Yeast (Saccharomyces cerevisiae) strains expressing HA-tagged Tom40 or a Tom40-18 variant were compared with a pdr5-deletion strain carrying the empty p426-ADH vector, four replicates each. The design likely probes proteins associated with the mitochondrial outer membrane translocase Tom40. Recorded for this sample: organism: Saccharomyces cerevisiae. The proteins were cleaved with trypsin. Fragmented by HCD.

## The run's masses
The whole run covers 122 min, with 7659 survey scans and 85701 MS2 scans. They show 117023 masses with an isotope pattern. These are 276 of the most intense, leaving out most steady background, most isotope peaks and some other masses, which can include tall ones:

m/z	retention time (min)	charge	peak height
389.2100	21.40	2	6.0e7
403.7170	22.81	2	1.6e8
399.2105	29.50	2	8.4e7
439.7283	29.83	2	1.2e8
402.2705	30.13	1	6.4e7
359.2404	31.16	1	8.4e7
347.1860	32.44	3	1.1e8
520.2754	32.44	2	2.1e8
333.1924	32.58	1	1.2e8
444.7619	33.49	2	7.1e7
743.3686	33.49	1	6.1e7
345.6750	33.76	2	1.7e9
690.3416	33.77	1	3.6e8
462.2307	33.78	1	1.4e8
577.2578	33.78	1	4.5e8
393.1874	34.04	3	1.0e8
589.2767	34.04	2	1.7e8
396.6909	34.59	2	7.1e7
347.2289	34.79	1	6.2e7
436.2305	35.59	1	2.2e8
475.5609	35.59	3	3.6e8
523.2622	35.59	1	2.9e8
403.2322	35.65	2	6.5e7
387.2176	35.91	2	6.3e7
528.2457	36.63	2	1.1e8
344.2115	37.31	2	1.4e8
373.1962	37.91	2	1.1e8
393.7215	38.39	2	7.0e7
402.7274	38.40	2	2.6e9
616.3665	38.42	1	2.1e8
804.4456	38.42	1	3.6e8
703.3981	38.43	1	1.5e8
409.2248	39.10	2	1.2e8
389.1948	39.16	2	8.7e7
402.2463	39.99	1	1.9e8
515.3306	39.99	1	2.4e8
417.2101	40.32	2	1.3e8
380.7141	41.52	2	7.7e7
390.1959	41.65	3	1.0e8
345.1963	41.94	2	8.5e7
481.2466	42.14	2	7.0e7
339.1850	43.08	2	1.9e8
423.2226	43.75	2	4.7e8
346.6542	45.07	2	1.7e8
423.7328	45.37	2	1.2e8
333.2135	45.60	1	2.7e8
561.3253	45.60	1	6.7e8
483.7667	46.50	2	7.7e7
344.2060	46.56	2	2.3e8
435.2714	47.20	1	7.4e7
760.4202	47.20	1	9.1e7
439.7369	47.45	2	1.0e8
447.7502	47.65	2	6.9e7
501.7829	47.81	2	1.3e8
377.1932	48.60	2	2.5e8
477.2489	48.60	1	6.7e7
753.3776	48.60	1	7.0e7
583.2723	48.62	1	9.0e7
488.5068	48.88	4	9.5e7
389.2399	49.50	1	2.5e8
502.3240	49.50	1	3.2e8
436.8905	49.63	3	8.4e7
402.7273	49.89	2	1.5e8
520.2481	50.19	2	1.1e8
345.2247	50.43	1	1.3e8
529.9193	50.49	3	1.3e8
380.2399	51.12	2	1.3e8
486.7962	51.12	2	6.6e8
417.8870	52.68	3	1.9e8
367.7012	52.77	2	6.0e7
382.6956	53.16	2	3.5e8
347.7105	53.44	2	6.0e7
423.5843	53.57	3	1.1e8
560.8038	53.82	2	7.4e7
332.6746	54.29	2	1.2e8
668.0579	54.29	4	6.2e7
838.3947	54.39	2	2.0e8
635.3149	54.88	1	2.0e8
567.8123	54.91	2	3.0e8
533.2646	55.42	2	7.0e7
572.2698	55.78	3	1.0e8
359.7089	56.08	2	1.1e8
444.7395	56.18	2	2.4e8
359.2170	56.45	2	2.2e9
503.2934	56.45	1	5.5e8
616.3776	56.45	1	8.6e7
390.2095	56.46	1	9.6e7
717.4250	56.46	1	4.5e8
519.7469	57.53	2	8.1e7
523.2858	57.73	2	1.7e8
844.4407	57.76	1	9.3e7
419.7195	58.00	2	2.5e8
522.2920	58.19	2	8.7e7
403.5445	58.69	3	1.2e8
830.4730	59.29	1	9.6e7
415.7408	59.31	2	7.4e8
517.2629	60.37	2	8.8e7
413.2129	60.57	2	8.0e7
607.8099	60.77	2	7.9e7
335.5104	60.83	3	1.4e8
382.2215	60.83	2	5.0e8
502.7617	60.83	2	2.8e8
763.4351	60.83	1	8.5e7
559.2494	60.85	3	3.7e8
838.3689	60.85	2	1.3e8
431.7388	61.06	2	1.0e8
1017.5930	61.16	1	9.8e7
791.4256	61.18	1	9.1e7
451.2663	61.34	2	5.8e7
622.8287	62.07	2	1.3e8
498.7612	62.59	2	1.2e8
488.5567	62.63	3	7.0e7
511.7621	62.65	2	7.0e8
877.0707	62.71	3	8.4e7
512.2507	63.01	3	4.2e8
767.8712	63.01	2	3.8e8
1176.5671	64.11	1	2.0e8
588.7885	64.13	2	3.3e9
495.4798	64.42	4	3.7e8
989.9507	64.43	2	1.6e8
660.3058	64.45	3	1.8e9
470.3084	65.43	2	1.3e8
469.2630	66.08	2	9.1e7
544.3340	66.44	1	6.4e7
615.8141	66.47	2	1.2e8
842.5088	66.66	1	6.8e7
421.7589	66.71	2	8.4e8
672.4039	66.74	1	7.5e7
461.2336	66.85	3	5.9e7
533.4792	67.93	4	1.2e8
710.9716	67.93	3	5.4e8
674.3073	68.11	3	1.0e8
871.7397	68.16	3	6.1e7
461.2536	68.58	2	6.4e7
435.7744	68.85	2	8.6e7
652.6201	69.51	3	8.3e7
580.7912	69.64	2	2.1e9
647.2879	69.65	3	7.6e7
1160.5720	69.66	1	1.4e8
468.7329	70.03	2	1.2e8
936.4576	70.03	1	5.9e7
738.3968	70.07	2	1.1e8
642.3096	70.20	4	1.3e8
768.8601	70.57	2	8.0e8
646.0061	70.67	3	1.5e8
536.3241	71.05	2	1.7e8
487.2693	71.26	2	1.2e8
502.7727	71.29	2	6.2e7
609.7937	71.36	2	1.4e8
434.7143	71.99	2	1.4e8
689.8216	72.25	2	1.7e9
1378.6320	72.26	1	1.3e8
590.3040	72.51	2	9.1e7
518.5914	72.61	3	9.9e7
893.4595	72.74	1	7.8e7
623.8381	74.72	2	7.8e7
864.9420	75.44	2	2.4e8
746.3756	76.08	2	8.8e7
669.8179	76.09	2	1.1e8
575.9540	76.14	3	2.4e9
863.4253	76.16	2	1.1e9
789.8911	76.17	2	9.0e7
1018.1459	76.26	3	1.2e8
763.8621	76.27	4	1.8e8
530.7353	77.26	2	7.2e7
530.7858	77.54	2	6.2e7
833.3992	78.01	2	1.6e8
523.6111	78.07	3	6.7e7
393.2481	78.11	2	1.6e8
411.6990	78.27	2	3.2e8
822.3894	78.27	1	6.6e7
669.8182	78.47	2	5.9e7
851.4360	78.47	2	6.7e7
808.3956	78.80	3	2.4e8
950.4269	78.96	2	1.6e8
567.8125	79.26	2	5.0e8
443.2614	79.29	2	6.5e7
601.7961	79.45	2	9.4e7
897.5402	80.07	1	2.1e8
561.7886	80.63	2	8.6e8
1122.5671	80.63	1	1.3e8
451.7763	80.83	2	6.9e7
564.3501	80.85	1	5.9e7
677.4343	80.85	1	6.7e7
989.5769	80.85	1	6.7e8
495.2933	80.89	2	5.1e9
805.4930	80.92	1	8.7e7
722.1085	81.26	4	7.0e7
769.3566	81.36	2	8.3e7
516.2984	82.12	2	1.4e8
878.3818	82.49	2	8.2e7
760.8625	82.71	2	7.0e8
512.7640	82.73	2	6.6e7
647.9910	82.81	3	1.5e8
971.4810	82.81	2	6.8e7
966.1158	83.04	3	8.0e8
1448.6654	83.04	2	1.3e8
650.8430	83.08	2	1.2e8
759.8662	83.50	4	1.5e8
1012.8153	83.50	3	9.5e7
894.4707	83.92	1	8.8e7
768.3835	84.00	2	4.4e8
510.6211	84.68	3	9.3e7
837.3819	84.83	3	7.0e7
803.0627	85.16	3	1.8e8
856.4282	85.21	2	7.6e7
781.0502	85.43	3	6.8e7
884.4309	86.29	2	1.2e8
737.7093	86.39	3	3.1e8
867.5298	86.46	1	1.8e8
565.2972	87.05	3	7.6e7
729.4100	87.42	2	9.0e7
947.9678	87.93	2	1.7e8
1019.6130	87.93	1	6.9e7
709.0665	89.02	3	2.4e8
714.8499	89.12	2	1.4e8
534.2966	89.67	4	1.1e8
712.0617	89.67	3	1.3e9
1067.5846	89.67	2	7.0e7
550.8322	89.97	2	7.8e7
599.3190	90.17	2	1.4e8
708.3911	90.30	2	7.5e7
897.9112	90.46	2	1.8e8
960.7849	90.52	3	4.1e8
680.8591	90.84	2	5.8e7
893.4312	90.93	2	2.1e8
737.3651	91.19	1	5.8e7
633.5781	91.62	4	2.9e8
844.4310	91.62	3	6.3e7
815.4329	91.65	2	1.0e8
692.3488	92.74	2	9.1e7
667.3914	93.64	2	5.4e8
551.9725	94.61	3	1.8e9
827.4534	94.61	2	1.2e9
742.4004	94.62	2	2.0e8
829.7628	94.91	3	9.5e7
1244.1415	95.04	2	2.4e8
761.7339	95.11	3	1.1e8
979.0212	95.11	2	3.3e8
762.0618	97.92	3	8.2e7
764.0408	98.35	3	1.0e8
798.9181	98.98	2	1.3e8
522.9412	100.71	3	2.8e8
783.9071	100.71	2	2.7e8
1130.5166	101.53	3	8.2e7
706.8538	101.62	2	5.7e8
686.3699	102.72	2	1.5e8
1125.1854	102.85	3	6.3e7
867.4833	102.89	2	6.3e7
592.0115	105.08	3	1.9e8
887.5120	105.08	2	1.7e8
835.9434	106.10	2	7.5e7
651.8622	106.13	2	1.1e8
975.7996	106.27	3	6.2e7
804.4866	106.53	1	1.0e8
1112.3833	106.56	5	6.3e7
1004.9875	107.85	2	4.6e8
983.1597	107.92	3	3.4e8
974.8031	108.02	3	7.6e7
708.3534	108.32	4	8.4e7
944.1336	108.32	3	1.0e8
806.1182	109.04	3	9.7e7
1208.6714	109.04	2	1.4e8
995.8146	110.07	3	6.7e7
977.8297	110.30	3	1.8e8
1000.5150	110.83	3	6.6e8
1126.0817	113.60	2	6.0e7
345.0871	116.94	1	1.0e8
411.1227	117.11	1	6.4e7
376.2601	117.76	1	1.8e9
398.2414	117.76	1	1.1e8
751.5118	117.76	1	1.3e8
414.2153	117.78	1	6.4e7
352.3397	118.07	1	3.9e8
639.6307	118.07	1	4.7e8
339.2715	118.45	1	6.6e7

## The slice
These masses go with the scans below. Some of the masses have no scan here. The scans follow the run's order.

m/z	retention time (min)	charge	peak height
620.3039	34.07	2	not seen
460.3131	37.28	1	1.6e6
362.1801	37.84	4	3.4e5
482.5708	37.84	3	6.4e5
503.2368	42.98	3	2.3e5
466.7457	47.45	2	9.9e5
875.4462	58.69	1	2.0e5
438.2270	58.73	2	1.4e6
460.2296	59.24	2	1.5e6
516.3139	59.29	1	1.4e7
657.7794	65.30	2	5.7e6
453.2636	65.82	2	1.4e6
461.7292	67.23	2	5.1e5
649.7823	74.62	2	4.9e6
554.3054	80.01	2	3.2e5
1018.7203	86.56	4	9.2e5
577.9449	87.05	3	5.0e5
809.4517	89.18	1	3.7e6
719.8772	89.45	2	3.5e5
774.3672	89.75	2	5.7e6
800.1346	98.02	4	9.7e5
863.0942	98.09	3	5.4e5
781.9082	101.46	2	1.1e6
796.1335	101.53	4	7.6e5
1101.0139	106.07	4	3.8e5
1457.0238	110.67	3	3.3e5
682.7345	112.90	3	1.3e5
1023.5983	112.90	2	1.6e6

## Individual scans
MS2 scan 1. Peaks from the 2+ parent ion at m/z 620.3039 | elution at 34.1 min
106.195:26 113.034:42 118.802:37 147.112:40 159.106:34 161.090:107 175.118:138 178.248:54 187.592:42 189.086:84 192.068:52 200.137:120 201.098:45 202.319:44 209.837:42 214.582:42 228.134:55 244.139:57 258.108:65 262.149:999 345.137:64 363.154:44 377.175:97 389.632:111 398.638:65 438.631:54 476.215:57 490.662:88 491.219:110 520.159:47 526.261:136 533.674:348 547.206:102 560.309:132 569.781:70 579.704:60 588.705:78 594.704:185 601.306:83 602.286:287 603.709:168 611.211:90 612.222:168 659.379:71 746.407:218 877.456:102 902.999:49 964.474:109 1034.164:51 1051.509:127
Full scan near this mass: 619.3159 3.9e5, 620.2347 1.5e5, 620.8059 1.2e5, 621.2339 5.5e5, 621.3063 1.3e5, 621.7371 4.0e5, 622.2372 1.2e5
Explained peaks:
147.112: y_1
560.309: y_5
659.379: y_6
746.407: y_7
877.456: y_8
964.474: y_9
1051.509: y_10
526.261: y_10^2
569.781: y_11^2
189.086: b_2
363.154: b_4
258.108: b_3-18
345.137: b_4-18
161.090: a_2
Best match: TSSSMSVGNNKK, probability 99%

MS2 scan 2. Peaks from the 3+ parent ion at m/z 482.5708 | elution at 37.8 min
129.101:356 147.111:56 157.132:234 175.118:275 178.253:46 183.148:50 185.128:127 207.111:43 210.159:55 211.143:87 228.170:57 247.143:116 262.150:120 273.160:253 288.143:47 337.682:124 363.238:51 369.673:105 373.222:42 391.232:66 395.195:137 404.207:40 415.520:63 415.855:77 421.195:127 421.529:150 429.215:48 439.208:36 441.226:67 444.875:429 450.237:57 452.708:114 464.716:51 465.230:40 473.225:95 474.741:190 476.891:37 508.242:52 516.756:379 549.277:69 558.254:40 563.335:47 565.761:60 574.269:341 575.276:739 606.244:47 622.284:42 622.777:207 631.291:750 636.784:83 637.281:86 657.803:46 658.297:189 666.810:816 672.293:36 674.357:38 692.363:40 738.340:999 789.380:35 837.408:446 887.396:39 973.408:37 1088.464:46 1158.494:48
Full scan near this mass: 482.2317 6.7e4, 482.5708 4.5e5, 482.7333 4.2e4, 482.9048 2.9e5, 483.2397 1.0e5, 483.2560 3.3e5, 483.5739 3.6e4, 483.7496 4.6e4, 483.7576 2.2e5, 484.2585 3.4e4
Explained peaks:
175.118: y_1
273.160: y_4^2
674.357: y_5
337.682: y_5^2
789.380: y_6
395.195: y_6^2
452.708: y_7^2
516.756: y_8^2
574.269: y_9^2
631.291: y_10^2
421.195: y_10^3
666.810: y_11^2
444.875: y_11^3
185.128: b_2
429.215: y_3-17
508.242: y_8-17^2
565.761: y_9-17^2
622.284: y_10-18^2
622.777: y_10-17^2
657.803: y_11-18^2
658.297: y_11-17^2
157.132: a_2
476.891: parent-17^3
421.529: y_10^3 isotope
Best match: IANDKDDEVRDR, probability 99%
Probably mixed in: KVYPSESR, 2+, precursor 483.26. Ions: b_2 228.170, y_2 262.150, b_3 391.232, y_5 575.276, y_6 738.340, y_7 837.408

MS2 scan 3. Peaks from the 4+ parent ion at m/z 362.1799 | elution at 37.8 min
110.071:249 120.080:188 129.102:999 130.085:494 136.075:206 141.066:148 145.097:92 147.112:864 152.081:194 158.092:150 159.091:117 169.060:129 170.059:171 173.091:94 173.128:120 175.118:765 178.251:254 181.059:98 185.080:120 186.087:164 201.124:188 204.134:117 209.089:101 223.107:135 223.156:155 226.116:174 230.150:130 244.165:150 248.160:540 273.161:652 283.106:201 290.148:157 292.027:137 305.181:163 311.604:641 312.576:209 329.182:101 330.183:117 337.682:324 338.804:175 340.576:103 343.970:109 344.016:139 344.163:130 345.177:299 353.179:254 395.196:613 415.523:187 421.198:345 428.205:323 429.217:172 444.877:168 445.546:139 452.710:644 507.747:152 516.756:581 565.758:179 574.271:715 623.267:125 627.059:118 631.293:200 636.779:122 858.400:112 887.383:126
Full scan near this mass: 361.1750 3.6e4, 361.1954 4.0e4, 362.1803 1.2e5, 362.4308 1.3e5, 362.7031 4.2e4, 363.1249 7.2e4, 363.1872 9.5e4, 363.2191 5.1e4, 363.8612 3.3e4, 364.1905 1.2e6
Same neutral mass as scan 2, in a different charge state and at about the same time. Recurring here: that scan's y_5^2, y_6^2, y_7^2, y_8^2, y_9^2, y_10^2, y_10^3 and y_11^3.
Explained peaks:
175.118: y_1
290.148: y_2
273.161: y_4^2
337.682: y_5^2
395.196: y_6^2
452.710: y_7^2
516.756: y_8^2
574.271: y_9^2
631.293: y_10^2
421.198: y_10^3
444.877: y_11^3
158.092: y_1-17
429.217: y_3-17
887.383: y_7-17
507.747: y_8-18^2
565.758: y_9-17^2
Best match: IANDKDDEVRDR, probability 99%

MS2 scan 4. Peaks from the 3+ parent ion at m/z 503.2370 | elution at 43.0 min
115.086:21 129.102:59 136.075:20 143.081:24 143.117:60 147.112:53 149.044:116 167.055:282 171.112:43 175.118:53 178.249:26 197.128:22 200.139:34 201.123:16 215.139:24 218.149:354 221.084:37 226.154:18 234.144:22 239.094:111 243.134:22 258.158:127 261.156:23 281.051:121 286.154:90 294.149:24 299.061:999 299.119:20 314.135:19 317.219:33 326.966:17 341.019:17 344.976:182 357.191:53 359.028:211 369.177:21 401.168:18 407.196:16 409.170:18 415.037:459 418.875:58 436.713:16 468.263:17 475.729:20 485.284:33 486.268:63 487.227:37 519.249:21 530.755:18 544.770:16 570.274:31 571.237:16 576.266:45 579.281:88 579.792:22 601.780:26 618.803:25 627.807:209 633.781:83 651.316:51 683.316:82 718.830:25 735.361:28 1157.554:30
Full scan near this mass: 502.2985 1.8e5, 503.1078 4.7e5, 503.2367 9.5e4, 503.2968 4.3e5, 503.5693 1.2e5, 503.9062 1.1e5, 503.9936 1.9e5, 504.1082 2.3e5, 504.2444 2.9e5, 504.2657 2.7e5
Explained peaks:
175.118: y_1
570.274: y_4
407.196: y_6^2
475.729: y_7^2
519.249: y_8^2
576.266: y_9^2
633.781: y_10^2
683.316: y_11^2
718.830: y_12^2
143.081: b_2
601.780: y_10-64^2
651.316: y_11-64^2
115.086: a_2
Best match: AAVDNSHDKTM(ox)FR, probability 90%

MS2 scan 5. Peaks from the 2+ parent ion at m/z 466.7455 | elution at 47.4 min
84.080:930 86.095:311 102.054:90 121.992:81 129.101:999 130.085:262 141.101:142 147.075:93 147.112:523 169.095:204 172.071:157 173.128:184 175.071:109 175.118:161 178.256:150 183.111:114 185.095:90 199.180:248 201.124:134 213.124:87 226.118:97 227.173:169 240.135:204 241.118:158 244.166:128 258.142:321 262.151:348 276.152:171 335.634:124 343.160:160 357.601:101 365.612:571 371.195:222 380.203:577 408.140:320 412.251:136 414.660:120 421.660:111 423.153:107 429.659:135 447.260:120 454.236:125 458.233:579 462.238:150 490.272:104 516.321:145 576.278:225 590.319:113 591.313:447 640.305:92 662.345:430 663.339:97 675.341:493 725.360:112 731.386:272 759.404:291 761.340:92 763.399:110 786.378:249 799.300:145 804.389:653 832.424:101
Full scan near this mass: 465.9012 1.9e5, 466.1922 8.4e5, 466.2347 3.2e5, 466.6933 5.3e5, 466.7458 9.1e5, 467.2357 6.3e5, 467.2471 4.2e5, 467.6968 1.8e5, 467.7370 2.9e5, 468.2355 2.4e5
Explained peaks:
147.112: y_1
276.152: y_2
462.238: y_3
576.278: y_4
675.341: y_5
804.389: y_6
258.142: b_2
786.378: b_6
129.101: y_1-18
130.085: y_1-17
240.135: b_2-18
241.118: b_2-17
454.236: b_4-17
640.305: b_5-17
458.233: parent-17^2
343.160: int EVN
84.080: K-17 immonium
102.054: E immonium
Best match: KEVNWEK, probability 99%

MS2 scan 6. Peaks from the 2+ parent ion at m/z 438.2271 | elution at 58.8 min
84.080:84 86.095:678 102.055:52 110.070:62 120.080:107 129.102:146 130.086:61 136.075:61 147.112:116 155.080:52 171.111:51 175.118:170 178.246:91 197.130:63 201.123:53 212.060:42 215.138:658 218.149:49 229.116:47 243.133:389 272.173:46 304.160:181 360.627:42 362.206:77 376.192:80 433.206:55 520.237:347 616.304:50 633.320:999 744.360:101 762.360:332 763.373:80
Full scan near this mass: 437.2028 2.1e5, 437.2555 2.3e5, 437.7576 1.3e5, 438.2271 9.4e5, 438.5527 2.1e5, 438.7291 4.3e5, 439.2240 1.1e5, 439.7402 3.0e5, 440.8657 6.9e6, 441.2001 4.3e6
Explained peaks:
175.118: y_1
304.160: y_2
433.206: y_3
520.237: y_4
633.320: y_5
762.360: y_6
243.133: b_2
616.304: y_5-17
744.360: y_6-18
215.138: a_2
201.123: int LS
86.095: L/I immonium
102.055: E immonium
Best match: LELSEER, probability 95%

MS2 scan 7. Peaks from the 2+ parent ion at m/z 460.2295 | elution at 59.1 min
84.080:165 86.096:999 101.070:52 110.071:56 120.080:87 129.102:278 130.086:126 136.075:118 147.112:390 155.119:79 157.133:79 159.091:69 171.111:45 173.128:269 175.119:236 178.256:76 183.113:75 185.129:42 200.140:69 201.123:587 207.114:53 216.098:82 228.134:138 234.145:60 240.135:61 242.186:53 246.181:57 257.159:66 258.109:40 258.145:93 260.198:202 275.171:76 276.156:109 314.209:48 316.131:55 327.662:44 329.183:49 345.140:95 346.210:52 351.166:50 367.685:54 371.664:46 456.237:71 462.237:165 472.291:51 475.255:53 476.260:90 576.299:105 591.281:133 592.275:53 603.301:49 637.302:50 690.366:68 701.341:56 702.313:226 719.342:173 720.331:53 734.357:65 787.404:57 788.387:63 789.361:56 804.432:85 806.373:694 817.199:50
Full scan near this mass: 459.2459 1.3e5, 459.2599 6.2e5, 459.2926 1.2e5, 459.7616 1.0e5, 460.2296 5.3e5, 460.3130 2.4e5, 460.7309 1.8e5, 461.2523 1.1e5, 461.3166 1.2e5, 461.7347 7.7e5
Explained peaks:
147.112: y_1
276.156: y_2
462.237: y_3
591.281: y_4
719.342: y_5
806.373: y_6
201.123: b_2
329.183: b_3
129.102: y_1-18
130.086: y_1-17
258.145: y_2-18
702.313: y_5-17
351.166: y_5-18^2
183.113: b_2-18
173.128: a_2
216.098: int SQ
258.109: int QE
316.131: int EW
345.140: int SQE
84.080: K-17 immonium
86.096: L/I immonium
101.070: Q immonium
159.091: W immonium
Best match: LSQEWEK, probability 99%

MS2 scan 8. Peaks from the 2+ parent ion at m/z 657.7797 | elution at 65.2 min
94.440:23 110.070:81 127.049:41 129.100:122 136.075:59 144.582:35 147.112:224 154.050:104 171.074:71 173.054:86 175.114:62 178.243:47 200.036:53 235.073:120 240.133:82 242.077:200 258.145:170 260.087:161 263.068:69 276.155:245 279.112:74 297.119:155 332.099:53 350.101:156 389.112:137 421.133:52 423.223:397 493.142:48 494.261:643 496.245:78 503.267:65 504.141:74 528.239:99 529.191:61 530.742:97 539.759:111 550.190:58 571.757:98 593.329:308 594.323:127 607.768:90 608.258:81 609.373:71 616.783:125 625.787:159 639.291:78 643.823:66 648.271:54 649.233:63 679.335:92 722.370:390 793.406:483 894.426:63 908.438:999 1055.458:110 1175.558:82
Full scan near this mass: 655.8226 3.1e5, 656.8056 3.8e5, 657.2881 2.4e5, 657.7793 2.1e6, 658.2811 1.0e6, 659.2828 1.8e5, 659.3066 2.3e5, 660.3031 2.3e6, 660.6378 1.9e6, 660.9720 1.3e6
Explained peaks:
147.112: y_1
276.155: y_2
423.223: y_3
494.261: y_4
593.329: y_5
722.370: y_6
793.406: y_7
908.438: y_8
1055.458: y_9
528.239: y_9^2
571.757: y_10^2
173.054: b_2
260.087: b_3
129.100: y_1-18
258.145: y_2-18
242.077: b_3-18
389.112: b_4-18
504.141: b_5-18
529.191: b_6-64
235.073: int SM(ox)
263.068: int M(ox)D
350.101: int DSM(ox)
Best match: GDSM(ox)DAEVAFEK, probability 99%

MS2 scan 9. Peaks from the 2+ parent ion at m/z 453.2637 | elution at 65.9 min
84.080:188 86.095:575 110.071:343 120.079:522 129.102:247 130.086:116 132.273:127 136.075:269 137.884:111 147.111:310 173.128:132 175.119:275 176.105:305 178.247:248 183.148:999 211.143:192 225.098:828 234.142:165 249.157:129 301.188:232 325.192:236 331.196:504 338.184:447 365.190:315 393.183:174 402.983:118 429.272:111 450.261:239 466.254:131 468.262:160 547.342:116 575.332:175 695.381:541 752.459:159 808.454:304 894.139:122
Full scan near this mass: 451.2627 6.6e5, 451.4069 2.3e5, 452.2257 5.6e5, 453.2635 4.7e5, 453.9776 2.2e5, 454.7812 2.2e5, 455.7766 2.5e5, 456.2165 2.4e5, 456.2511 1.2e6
Explained peaks:
147.111: y_1
234.142: y_2
331.196: y_3
468.262: y_4
695.381: y_6
808.454: y_7
211.143: b_2
325.192: b_3
575.332: b_5
129.102: y_1-18
130.086: y_1-17
183.148: a_2
365.190: int NLH
84.080: K-17 immonium
86.095: L/I immonium
110.071: H immonium
Best match: PINLHPSK, probability 99%

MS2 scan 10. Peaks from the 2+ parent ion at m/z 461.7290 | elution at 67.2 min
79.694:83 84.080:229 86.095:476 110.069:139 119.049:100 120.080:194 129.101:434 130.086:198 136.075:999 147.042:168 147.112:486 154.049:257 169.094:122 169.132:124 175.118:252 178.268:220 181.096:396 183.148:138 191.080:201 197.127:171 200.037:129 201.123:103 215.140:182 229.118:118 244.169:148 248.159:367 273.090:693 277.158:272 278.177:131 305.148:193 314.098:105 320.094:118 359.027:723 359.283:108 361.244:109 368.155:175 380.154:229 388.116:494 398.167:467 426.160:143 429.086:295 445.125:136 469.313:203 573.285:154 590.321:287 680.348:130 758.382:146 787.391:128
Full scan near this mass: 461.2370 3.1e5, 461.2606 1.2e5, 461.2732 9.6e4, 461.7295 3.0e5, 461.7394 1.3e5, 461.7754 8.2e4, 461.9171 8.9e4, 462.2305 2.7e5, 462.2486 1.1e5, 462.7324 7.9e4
Explained peaks: nothing assigned
Best match: unassigned

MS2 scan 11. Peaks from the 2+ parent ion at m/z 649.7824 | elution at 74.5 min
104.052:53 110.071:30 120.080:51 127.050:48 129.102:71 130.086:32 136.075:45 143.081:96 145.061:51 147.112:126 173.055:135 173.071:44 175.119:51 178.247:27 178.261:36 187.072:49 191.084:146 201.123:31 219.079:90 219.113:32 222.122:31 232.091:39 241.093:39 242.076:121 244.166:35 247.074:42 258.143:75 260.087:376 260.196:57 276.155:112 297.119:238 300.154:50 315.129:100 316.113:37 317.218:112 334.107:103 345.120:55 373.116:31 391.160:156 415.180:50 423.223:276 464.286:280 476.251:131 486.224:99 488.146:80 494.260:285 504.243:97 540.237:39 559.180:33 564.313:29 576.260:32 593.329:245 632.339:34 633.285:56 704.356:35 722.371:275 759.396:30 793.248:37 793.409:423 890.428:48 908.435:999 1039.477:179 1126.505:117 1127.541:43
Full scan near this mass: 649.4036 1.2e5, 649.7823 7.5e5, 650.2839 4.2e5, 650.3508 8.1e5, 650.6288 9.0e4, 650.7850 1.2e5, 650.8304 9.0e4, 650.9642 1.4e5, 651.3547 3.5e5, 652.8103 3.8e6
Relative to scan 8, the neutral mass is about 15.99 Da lighter. The peaks in common include that scan's y_1, y_2, y_3, y_4, y_5, y_6, y_7 and y_8. Moved by the same mass: scan 8's y_9 to 1039.477.
Explained peaks:
147.112: y_1
276.155: y_2
423.223: y_3
494.260: y_4
593.329: y_5
722.371: y_6
793.409: y_7
908.435: y_8
1039.477: y_9
1126.505: y_10
173.055: b_2
260.087: b_3
129.102: y_1-18
130.086: y_1-17
258.143: y_2-18
476.251: y_4-18
704.356: y_6-18
890.428: y_8-18
242.076: b_3-18
373.116: b_4-18
488.146: b_5-18
559.180: b_6-18
145.061: a_2
232.091: a_3
187.072: int DA
191.084: int SM-28
219.079: int SM
219.113: int AF
247.074: int MD
300.154: int AEV
316.113: int DAE
334.107: int DSM
415.180: int DAEV
104.052: M immonium
120.080: F immonium
Best match: GDSMDAEVAFEK, probability 99%

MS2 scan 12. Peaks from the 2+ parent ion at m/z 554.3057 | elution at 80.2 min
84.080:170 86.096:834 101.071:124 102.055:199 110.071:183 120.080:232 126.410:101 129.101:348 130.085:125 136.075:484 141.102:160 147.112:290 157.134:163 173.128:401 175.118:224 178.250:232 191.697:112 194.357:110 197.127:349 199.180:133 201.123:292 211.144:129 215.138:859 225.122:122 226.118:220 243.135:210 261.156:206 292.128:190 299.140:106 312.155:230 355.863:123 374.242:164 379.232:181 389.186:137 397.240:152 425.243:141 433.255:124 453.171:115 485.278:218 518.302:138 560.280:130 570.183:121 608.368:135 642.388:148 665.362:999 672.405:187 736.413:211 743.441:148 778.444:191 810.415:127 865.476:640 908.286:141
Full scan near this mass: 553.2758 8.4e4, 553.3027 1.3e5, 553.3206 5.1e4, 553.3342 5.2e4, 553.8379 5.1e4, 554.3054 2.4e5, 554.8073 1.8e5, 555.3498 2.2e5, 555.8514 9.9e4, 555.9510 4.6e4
Explained peaks:
147.112: y_1
261.156: y_2
374.242: y_3
665.362: y_5
778.444: y_6
865.476: y_7
243.135: b_2
129.101: y_1-18
130.085: y_1-17
225.122: b_2-18
312.155: b_3-18
425.243: b_4-18
102.055: a_1
215.138: a_2
173.128: int LS-28
201.123: int LS
292.128: int YQ
84.080: K-17 immonium
86.096: L/I immonium
101.071: Q immonium
136.075: Y immonium
Best match: ELSIYQLNK, probability 99%

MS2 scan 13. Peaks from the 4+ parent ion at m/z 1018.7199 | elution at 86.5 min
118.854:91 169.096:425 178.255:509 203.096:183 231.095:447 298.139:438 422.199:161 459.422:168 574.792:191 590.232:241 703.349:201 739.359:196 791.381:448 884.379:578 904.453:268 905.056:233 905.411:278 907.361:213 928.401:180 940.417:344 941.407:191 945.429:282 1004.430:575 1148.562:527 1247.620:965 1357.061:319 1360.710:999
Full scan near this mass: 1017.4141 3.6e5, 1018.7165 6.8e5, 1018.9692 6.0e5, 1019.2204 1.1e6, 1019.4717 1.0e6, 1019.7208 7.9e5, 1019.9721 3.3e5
Explained peaks:
422.199: y_4
1004.430: y_10
884.379: y_16^2
231.095: b_2
1148.562: b_10
574.792: b_10^2
1247.620: b_11
1360.710: b_12
203.096: y_4-17^2
169.096: int PA
298.139: int PAE
Best match: TEILPHVNDEVLPAEYELNQPEPEHC[+71.0371]PGPESDM[+15.9949]AGK, probability 60%

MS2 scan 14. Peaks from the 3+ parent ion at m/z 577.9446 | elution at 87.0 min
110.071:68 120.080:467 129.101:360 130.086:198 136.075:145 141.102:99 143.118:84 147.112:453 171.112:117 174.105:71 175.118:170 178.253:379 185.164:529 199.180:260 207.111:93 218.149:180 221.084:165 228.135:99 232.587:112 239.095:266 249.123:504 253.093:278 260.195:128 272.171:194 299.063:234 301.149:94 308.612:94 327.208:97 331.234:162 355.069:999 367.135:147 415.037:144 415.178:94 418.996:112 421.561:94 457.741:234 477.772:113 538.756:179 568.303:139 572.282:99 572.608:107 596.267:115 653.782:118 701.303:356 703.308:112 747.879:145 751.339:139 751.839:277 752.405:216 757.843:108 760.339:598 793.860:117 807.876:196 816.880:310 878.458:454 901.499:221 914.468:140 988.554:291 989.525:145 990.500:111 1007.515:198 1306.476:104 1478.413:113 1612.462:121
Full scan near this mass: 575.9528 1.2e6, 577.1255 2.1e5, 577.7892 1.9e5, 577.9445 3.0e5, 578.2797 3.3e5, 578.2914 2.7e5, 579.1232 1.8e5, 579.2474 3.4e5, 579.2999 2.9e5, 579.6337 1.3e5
Explained peaks:
147.112: y_1
218.149: y_2
331.234: y_3
901.499: y_8
596.267: y_10^2
653.782: y_11^2
703.308: y_12^2
760.339: y_13^2
816.880: y_14^2
327.208: b_3
701.303: b_12^2
757.843: b_13^2
129.101: y_1-18
130.086: y_1-17
751.339: y_13-18^2
807.876: y_14-18^2
185.164: a_2
110.071: H immonium
Best match: VLNVDDHNLVEDLAK and a calcium ion in place of two protons (+37.947 Da), position not fixed by the fragments, probability 90%

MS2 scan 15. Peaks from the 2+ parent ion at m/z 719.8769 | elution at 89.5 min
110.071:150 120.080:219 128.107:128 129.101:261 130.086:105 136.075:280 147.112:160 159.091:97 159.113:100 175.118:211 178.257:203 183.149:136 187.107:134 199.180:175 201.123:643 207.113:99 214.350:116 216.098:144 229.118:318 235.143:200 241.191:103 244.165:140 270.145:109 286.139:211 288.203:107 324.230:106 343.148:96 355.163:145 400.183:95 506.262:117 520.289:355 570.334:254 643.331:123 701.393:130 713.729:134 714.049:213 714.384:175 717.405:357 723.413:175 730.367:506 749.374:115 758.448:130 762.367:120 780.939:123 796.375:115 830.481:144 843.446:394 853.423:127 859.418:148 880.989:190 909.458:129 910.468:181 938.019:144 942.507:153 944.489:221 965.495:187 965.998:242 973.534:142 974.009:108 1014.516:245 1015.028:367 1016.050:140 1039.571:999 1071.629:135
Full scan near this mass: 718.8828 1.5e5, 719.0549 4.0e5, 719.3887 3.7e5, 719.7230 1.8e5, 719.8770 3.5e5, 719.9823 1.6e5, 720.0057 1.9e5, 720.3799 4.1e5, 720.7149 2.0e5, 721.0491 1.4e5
Explained peaks:
175.118: y_1
288.203: y_2
643.331: y_5
730.367: y_6
843.446: y_7
942.507: y_8
1039.571: y_9
520.289: y_9^2
229.118: b_2
286.139: b_3
400.183: b_4
909.458: b_9-18
201.123: a_2
110.071: H immonium
Best match: DLGNPVLSMHSIR, probability 99%

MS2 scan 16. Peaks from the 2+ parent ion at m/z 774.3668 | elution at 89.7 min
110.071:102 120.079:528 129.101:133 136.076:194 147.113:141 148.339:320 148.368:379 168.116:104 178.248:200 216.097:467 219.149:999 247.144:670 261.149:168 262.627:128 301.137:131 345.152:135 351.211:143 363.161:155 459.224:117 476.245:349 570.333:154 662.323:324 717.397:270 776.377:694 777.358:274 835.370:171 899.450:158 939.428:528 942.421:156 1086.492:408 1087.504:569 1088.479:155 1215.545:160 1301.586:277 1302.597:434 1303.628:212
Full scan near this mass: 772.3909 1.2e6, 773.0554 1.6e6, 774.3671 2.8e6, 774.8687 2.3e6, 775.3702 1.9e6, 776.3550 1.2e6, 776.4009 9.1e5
Explained peaks:
147.113: y_1
476.245: y_4
662.323: y_5
776.377: y_6
939.428: y_7
1086.492: y_8
1301.586: y_10
247.144: b_2
129.101: y_1-18
459.224: y_4-17
219.149: a_2
216.097: int SQ
120.079: F immonium
136.076: Y immonium
1302.597: y_10 isotope
Best match: VFSQFYNWNTNK, probability 99%

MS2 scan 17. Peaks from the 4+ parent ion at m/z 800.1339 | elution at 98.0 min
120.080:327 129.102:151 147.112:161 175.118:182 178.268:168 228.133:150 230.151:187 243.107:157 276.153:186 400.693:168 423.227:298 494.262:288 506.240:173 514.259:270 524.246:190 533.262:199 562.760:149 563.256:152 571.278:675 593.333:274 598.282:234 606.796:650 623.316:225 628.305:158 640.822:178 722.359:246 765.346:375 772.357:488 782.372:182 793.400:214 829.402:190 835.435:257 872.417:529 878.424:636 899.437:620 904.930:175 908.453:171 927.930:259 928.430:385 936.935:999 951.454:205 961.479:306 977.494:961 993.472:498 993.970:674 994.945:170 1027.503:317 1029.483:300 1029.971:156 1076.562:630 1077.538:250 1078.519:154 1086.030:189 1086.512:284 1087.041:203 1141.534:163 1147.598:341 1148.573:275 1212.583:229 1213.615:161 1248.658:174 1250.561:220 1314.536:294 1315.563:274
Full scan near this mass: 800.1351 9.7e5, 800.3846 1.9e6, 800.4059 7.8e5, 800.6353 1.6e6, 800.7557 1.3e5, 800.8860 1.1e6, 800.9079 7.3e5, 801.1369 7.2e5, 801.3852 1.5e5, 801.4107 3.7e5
Relative to scan 8, this peptide measures about 1882.96 Da heavier. The peaks in common include scan 8's y_1, y_2, y_3, y_4, y_5, y_6, y_7 and y_8.
Explained peaks:
147.112: y_1
276.153: y_2
423.227: y_3
494.262: y_4
593.333: y_5
722.359: y_6
793.400: y_7
908.453: y_8
1314.536: y_12
772.357: y_14^2
872.417: y_16^2
936.935: y_17^2
993.472: y_18^2
1086.030: y_20^2
400.693: b_7^2
899.437: b_8
1027.503: b_9
514.259: b_9^2
1141.534: b_10
571.278: b_10^2
1212.583: b_11
606.796: b_11^2
878.424: b_16^2
129.102: y_1-18
1250.561: y_12-64
904.930: y_17-64^2
927.930: y_17-18^2
928.430: y_17-17^2
961.479: y_18-64^2
782.372: b_7-18
562.760: b_10-17^2
598.282: b_11-17^2
228.133: int VQ
230.151: int TK
243.107: int QN
120.080: F immonium
993.970: y_18^2 isotope
Best match: FPM(ox)HVTAVQNAIESITKGDSM(ox)DAEVAFEK, probability 70%

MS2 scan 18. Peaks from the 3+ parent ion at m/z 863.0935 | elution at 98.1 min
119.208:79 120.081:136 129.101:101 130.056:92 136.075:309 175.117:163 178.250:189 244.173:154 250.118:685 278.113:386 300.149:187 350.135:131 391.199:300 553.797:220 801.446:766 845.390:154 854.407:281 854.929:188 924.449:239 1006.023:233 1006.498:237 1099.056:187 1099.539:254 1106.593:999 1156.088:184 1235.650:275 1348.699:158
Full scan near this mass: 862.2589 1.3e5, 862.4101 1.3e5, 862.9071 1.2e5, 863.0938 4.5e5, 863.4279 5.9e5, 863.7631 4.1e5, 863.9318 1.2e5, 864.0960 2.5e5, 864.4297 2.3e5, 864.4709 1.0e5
Explained peaks:
175.117: y_1
801.446: y_7
1106.593: y_10
553.797: y_10^2
1235.650: y_11
1348.699: y_12
1006.023: y_18^2
1099.056: y_20^2
278.113: b_2
391.199: b_3
250.118: a_2
350.135: int GEY
136.075: Y immonium
Best match: NYLGEYGELAELEPAHPSESLLR, probability 90%

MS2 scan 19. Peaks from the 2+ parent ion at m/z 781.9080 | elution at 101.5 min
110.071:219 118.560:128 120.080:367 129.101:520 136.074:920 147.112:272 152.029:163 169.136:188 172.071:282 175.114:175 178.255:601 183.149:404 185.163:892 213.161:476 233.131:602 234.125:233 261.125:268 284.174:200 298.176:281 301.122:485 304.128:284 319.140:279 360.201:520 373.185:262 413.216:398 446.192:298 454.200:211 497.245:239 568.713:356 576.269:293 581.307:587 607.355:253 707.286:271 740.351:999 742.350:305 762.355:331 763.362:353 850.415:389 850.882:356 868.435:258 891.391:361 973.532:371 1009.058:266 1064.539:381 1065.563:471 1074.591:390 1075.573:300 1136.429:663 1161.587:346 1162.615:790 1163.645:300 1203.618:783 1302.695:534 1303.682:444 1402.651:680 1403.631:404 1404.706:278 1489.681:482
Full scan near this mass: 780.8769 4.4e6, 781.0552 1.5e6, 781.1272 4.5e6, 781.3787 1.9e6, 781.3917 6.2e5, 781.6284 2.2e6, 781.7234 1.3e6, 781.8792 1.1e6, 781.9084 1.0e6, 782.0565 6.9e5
Explained peaks:
973.532: y_8
1074.591: y_9
1203.618: y_10
1302.695: y_11
261.125: b_2
360.201: b_3
233.131: a_2
Best match: M(ox)LVETELLNELSR, probability 90%

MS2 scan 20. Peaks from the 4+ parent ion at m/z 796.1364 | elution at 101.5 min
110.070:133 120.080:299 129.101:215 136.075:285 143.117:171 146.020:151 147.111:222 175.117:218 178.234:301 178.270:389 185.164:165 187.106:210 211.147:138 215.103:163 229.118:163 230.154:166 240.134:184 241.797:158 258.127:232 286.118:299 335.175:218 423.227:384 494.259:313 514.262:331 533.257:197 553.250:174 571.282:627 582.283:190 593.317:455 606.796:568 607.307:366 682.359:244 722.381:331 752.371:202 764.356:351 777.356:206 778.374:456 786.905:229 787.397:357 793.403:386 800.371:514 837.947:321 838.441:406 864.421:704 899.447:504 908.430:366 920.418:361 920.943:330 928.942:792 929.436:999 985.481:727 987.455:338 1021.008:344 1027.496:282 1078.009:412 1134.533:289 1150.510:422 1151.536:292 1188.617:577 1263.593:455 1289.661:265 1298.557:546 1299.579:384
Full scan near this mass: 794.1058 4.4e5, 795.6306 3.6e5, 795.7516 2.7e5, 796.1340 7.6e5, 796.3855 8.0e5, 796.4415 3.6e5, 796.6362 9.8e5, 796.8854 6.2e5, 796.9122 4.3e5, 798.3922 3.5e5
Compared with scan 8, the neutral mass is about 1866.97 Da heavier. The peaks in common include scan 8's y_1, y_3, y_4, y_6, y_7 and y_8.
Explained peaks:
147.111: y_1
423.227: y_3
494.259: y_4
722.381: y_6
793.403: y_7
908.430: y_8
1298.557: y_12
764.356: y_14^2
864.421: y_16^2
928.942: y_17^2
985.481: y_18^2
1021.008: y_19^2
1078.009: y_20^2
800.371: b_7
899.447: b_8
1027.496: b_9
514.262: b_9^2
571.282: b_10^2
606.796: b_11^2
920.418: y_17-17^2
229.118: int EV
110.070: H immonium
120.080: F immonium
929.436: y_17^2 isotope
Best match: FPM(ox)HVTAVQNAIESITKGDSMDAEVAFEK, probability 70%

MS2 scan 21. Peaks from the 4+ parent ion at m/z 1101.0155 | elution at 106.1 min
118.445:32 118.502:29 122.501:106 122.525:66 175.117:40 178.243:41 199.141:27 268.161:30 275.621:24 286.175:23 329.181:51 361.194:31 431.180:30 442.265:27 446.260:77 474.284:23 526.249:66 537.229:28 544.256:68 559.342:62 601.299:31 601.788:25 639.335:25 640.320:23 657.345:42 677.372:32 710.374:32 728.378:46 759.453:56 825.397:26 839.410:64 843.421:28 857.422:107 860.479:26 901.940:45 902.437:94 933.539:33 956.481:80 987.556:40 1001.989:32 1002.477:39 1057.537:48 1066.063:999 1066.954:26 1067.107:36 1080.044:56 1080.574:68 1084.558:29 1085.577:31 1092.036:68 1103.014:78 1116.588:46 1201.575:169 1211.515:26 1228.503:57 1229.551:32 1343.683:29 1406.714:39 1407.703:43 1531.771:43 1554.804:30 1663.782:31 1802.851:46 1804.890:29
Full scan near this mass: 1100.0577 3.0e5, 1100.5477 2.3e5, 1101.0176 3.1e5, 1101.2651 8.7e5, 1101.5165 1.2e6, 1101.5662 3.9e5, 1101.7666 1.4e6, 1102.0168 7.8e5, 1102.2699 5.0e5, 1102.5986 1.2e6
Explained peaks:
175.117: y_1
361.194: y_2
474.284: y_3
860.479: y_7
1201.575: y_10
601.299: y_10^2
1802.851: y_31^2
1228.503: b_11
843.421: y_7-17
544.256: y_9-17^2
1211.515: b_11-17
Best match: ETVHESNSGWTPVYVTDNLATM(ox)SIQYM(ox)LPEDDSAIIWR, probability 60%

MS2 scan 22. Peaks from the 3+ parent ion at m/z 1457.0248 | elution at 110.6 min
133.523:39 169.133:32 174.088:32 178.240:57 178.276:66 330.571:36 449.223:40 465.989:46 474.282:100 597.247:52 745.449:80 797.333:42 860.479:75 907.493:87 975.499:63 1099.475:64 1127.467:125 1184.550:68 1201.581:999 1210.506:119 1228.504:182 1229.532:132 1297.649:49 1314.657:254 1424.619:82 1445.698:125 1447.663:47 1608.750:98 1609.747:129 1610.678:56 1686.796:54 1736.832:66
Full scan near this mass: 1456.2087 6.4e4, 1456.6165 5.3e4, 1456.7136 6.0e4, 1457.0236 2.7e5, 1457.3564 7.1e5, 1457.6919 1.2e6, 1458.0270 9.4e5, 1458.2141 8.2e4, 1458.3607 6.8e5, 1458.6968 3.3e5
Explained peaks:
474.282: y_3
745.449: y_6
860.479: y_7
975.499: y_8
1201.581: y_10
1314.657: y_11
1445.698: y_12
1608.750: y_13
1736.832: y_14
797.333: b_7
1127.467: b_10
1228.504: b_11
1424.619: b_13
1686.796: b_15
1184.550: y_10-17
1297.649: y_11-17
1210.506: b_11-18
1099.475: a_10
1609.747: y_13 isotope
Best match: ETVHESNSGWTPVYVTDNLATMSIQYMLPEDDSAIIWR, probability 90%

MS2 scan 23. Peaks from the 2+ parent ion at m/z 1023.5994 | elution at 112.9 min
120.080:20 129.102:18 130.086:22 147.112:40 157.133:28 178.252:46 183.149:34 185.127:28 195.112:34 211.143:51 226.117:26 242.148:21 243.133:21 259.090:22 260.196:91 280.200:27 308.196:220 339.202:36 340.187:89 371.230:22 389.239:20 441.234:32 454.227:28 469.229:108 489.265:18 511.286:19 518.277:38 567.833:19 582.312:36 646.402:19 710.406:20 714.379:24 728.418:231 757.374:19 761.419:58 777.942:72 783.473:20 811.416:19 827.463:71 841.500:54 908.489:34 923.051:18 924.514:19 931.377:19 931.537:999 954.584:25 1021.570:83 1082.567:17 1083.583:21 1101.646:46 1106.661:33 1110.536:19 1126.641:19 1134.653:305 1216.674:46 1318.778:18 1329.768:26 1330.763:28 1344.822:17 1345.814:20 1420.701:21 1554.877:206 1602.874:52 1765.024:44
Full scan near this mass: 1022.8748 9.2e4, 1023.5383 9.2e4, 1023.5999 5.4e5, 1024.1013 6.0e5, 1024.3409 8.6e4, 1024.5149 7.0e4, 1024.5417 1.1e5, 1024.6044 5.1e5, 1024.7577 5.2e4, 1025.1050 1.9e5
Explained peaks:
147.112: y_1
260.196: y_2
389.239: y_3
518.277: y_4
728.418: y_6
841.500: y_7
954.584: y_8
1101.646: y_9
1216.674: y_10
1329.768: y_11
1554.877: y_13
777.942: y_13^2
1765.024: y_15
931.537: y_16^2
185.127: b_2
1318.778: b_12
129.102: y_1-18
130.086: y_1-17
371.230: y_3-18
710.406: y_6-18
157.133: a_2
183.149: int IP-28
195.112: int PP
211.143: int IP
226.117: int PQ
242.148: int QL
243.133: int LE
259.090: int EE
308.196: int IPP
339.202: int LPQ
340.187: int PLE
454.227: int PQLD
469.229: int PLEE
582.312: int PLEEI
714.379: int PQLDFL
120.080: F immonium
1330.763: y_11 isotope
Best match: AIPPLPQLDFLLPLEEIK, probability 99%

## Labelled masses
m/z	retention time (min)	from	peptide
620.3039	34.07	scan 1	TSSSMSVGNNKK
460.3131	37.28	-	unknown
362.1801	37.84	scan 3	IANDKDDEVRDR
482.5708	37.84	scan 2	IANDKDDEVRDR
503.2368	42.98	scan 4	AAVDNSHDKTM(ox)FR
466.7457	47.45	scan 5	KEVNWEK
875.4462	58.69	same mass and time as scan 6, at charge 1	LELSEER
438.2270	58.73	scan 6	LELSEER
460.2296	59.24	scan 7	LSQEWEK
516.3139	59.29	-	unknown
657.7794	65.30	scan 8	GDSM(ox)DAEVAFEK
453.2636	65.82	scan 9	PINLHPSK
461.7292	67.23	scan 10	unknown
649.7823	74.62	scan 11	GDSMDAEVAFEK
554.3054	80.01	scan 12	ELSIYQLNK
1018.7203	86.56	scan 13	TEILPHVNDEVLPAEYELNQPEPEHC[+71.0371]PGPESDM[+15.9949]AGK (uncertain)
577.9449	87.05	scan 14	VLNVDDHNLVEDLAK, carrying a calcium ion in place of two protons (+37.947 Da) at an undetermined site
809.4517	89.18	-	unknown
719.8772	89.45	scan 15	DLGNPVLSMHSIR
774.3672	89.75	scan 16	VFSQFYNWNTNK
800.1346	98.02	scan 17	FPM(ox)HVTAVQNAIESITKGDSM(ox)DAEVAFEK (uncertain)
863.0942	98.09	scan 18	NYLGEYGELAELEPAHPSESLLR
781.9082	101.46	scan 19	M(ox)LVETELLNELSR
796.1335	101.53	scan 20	FPM(ox)HVTAVQNAIESITKGDSMDAEVAFEK (uncertain)
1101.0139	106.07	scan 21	ETVHESNSGWTPVYVTDNLATM(ox)SIQYM(ox)LPEDDSAIIWR (uncertain)
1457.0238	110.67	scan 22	ETVHESNSGWTPVYVTDNLATMSIQYMLPEDDSAIIWR
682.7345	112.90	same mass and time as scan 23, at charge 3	AIPPLPQLDFLLPLEEIK
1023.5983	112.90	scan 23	AIPPLPQLDFLLPLEEIK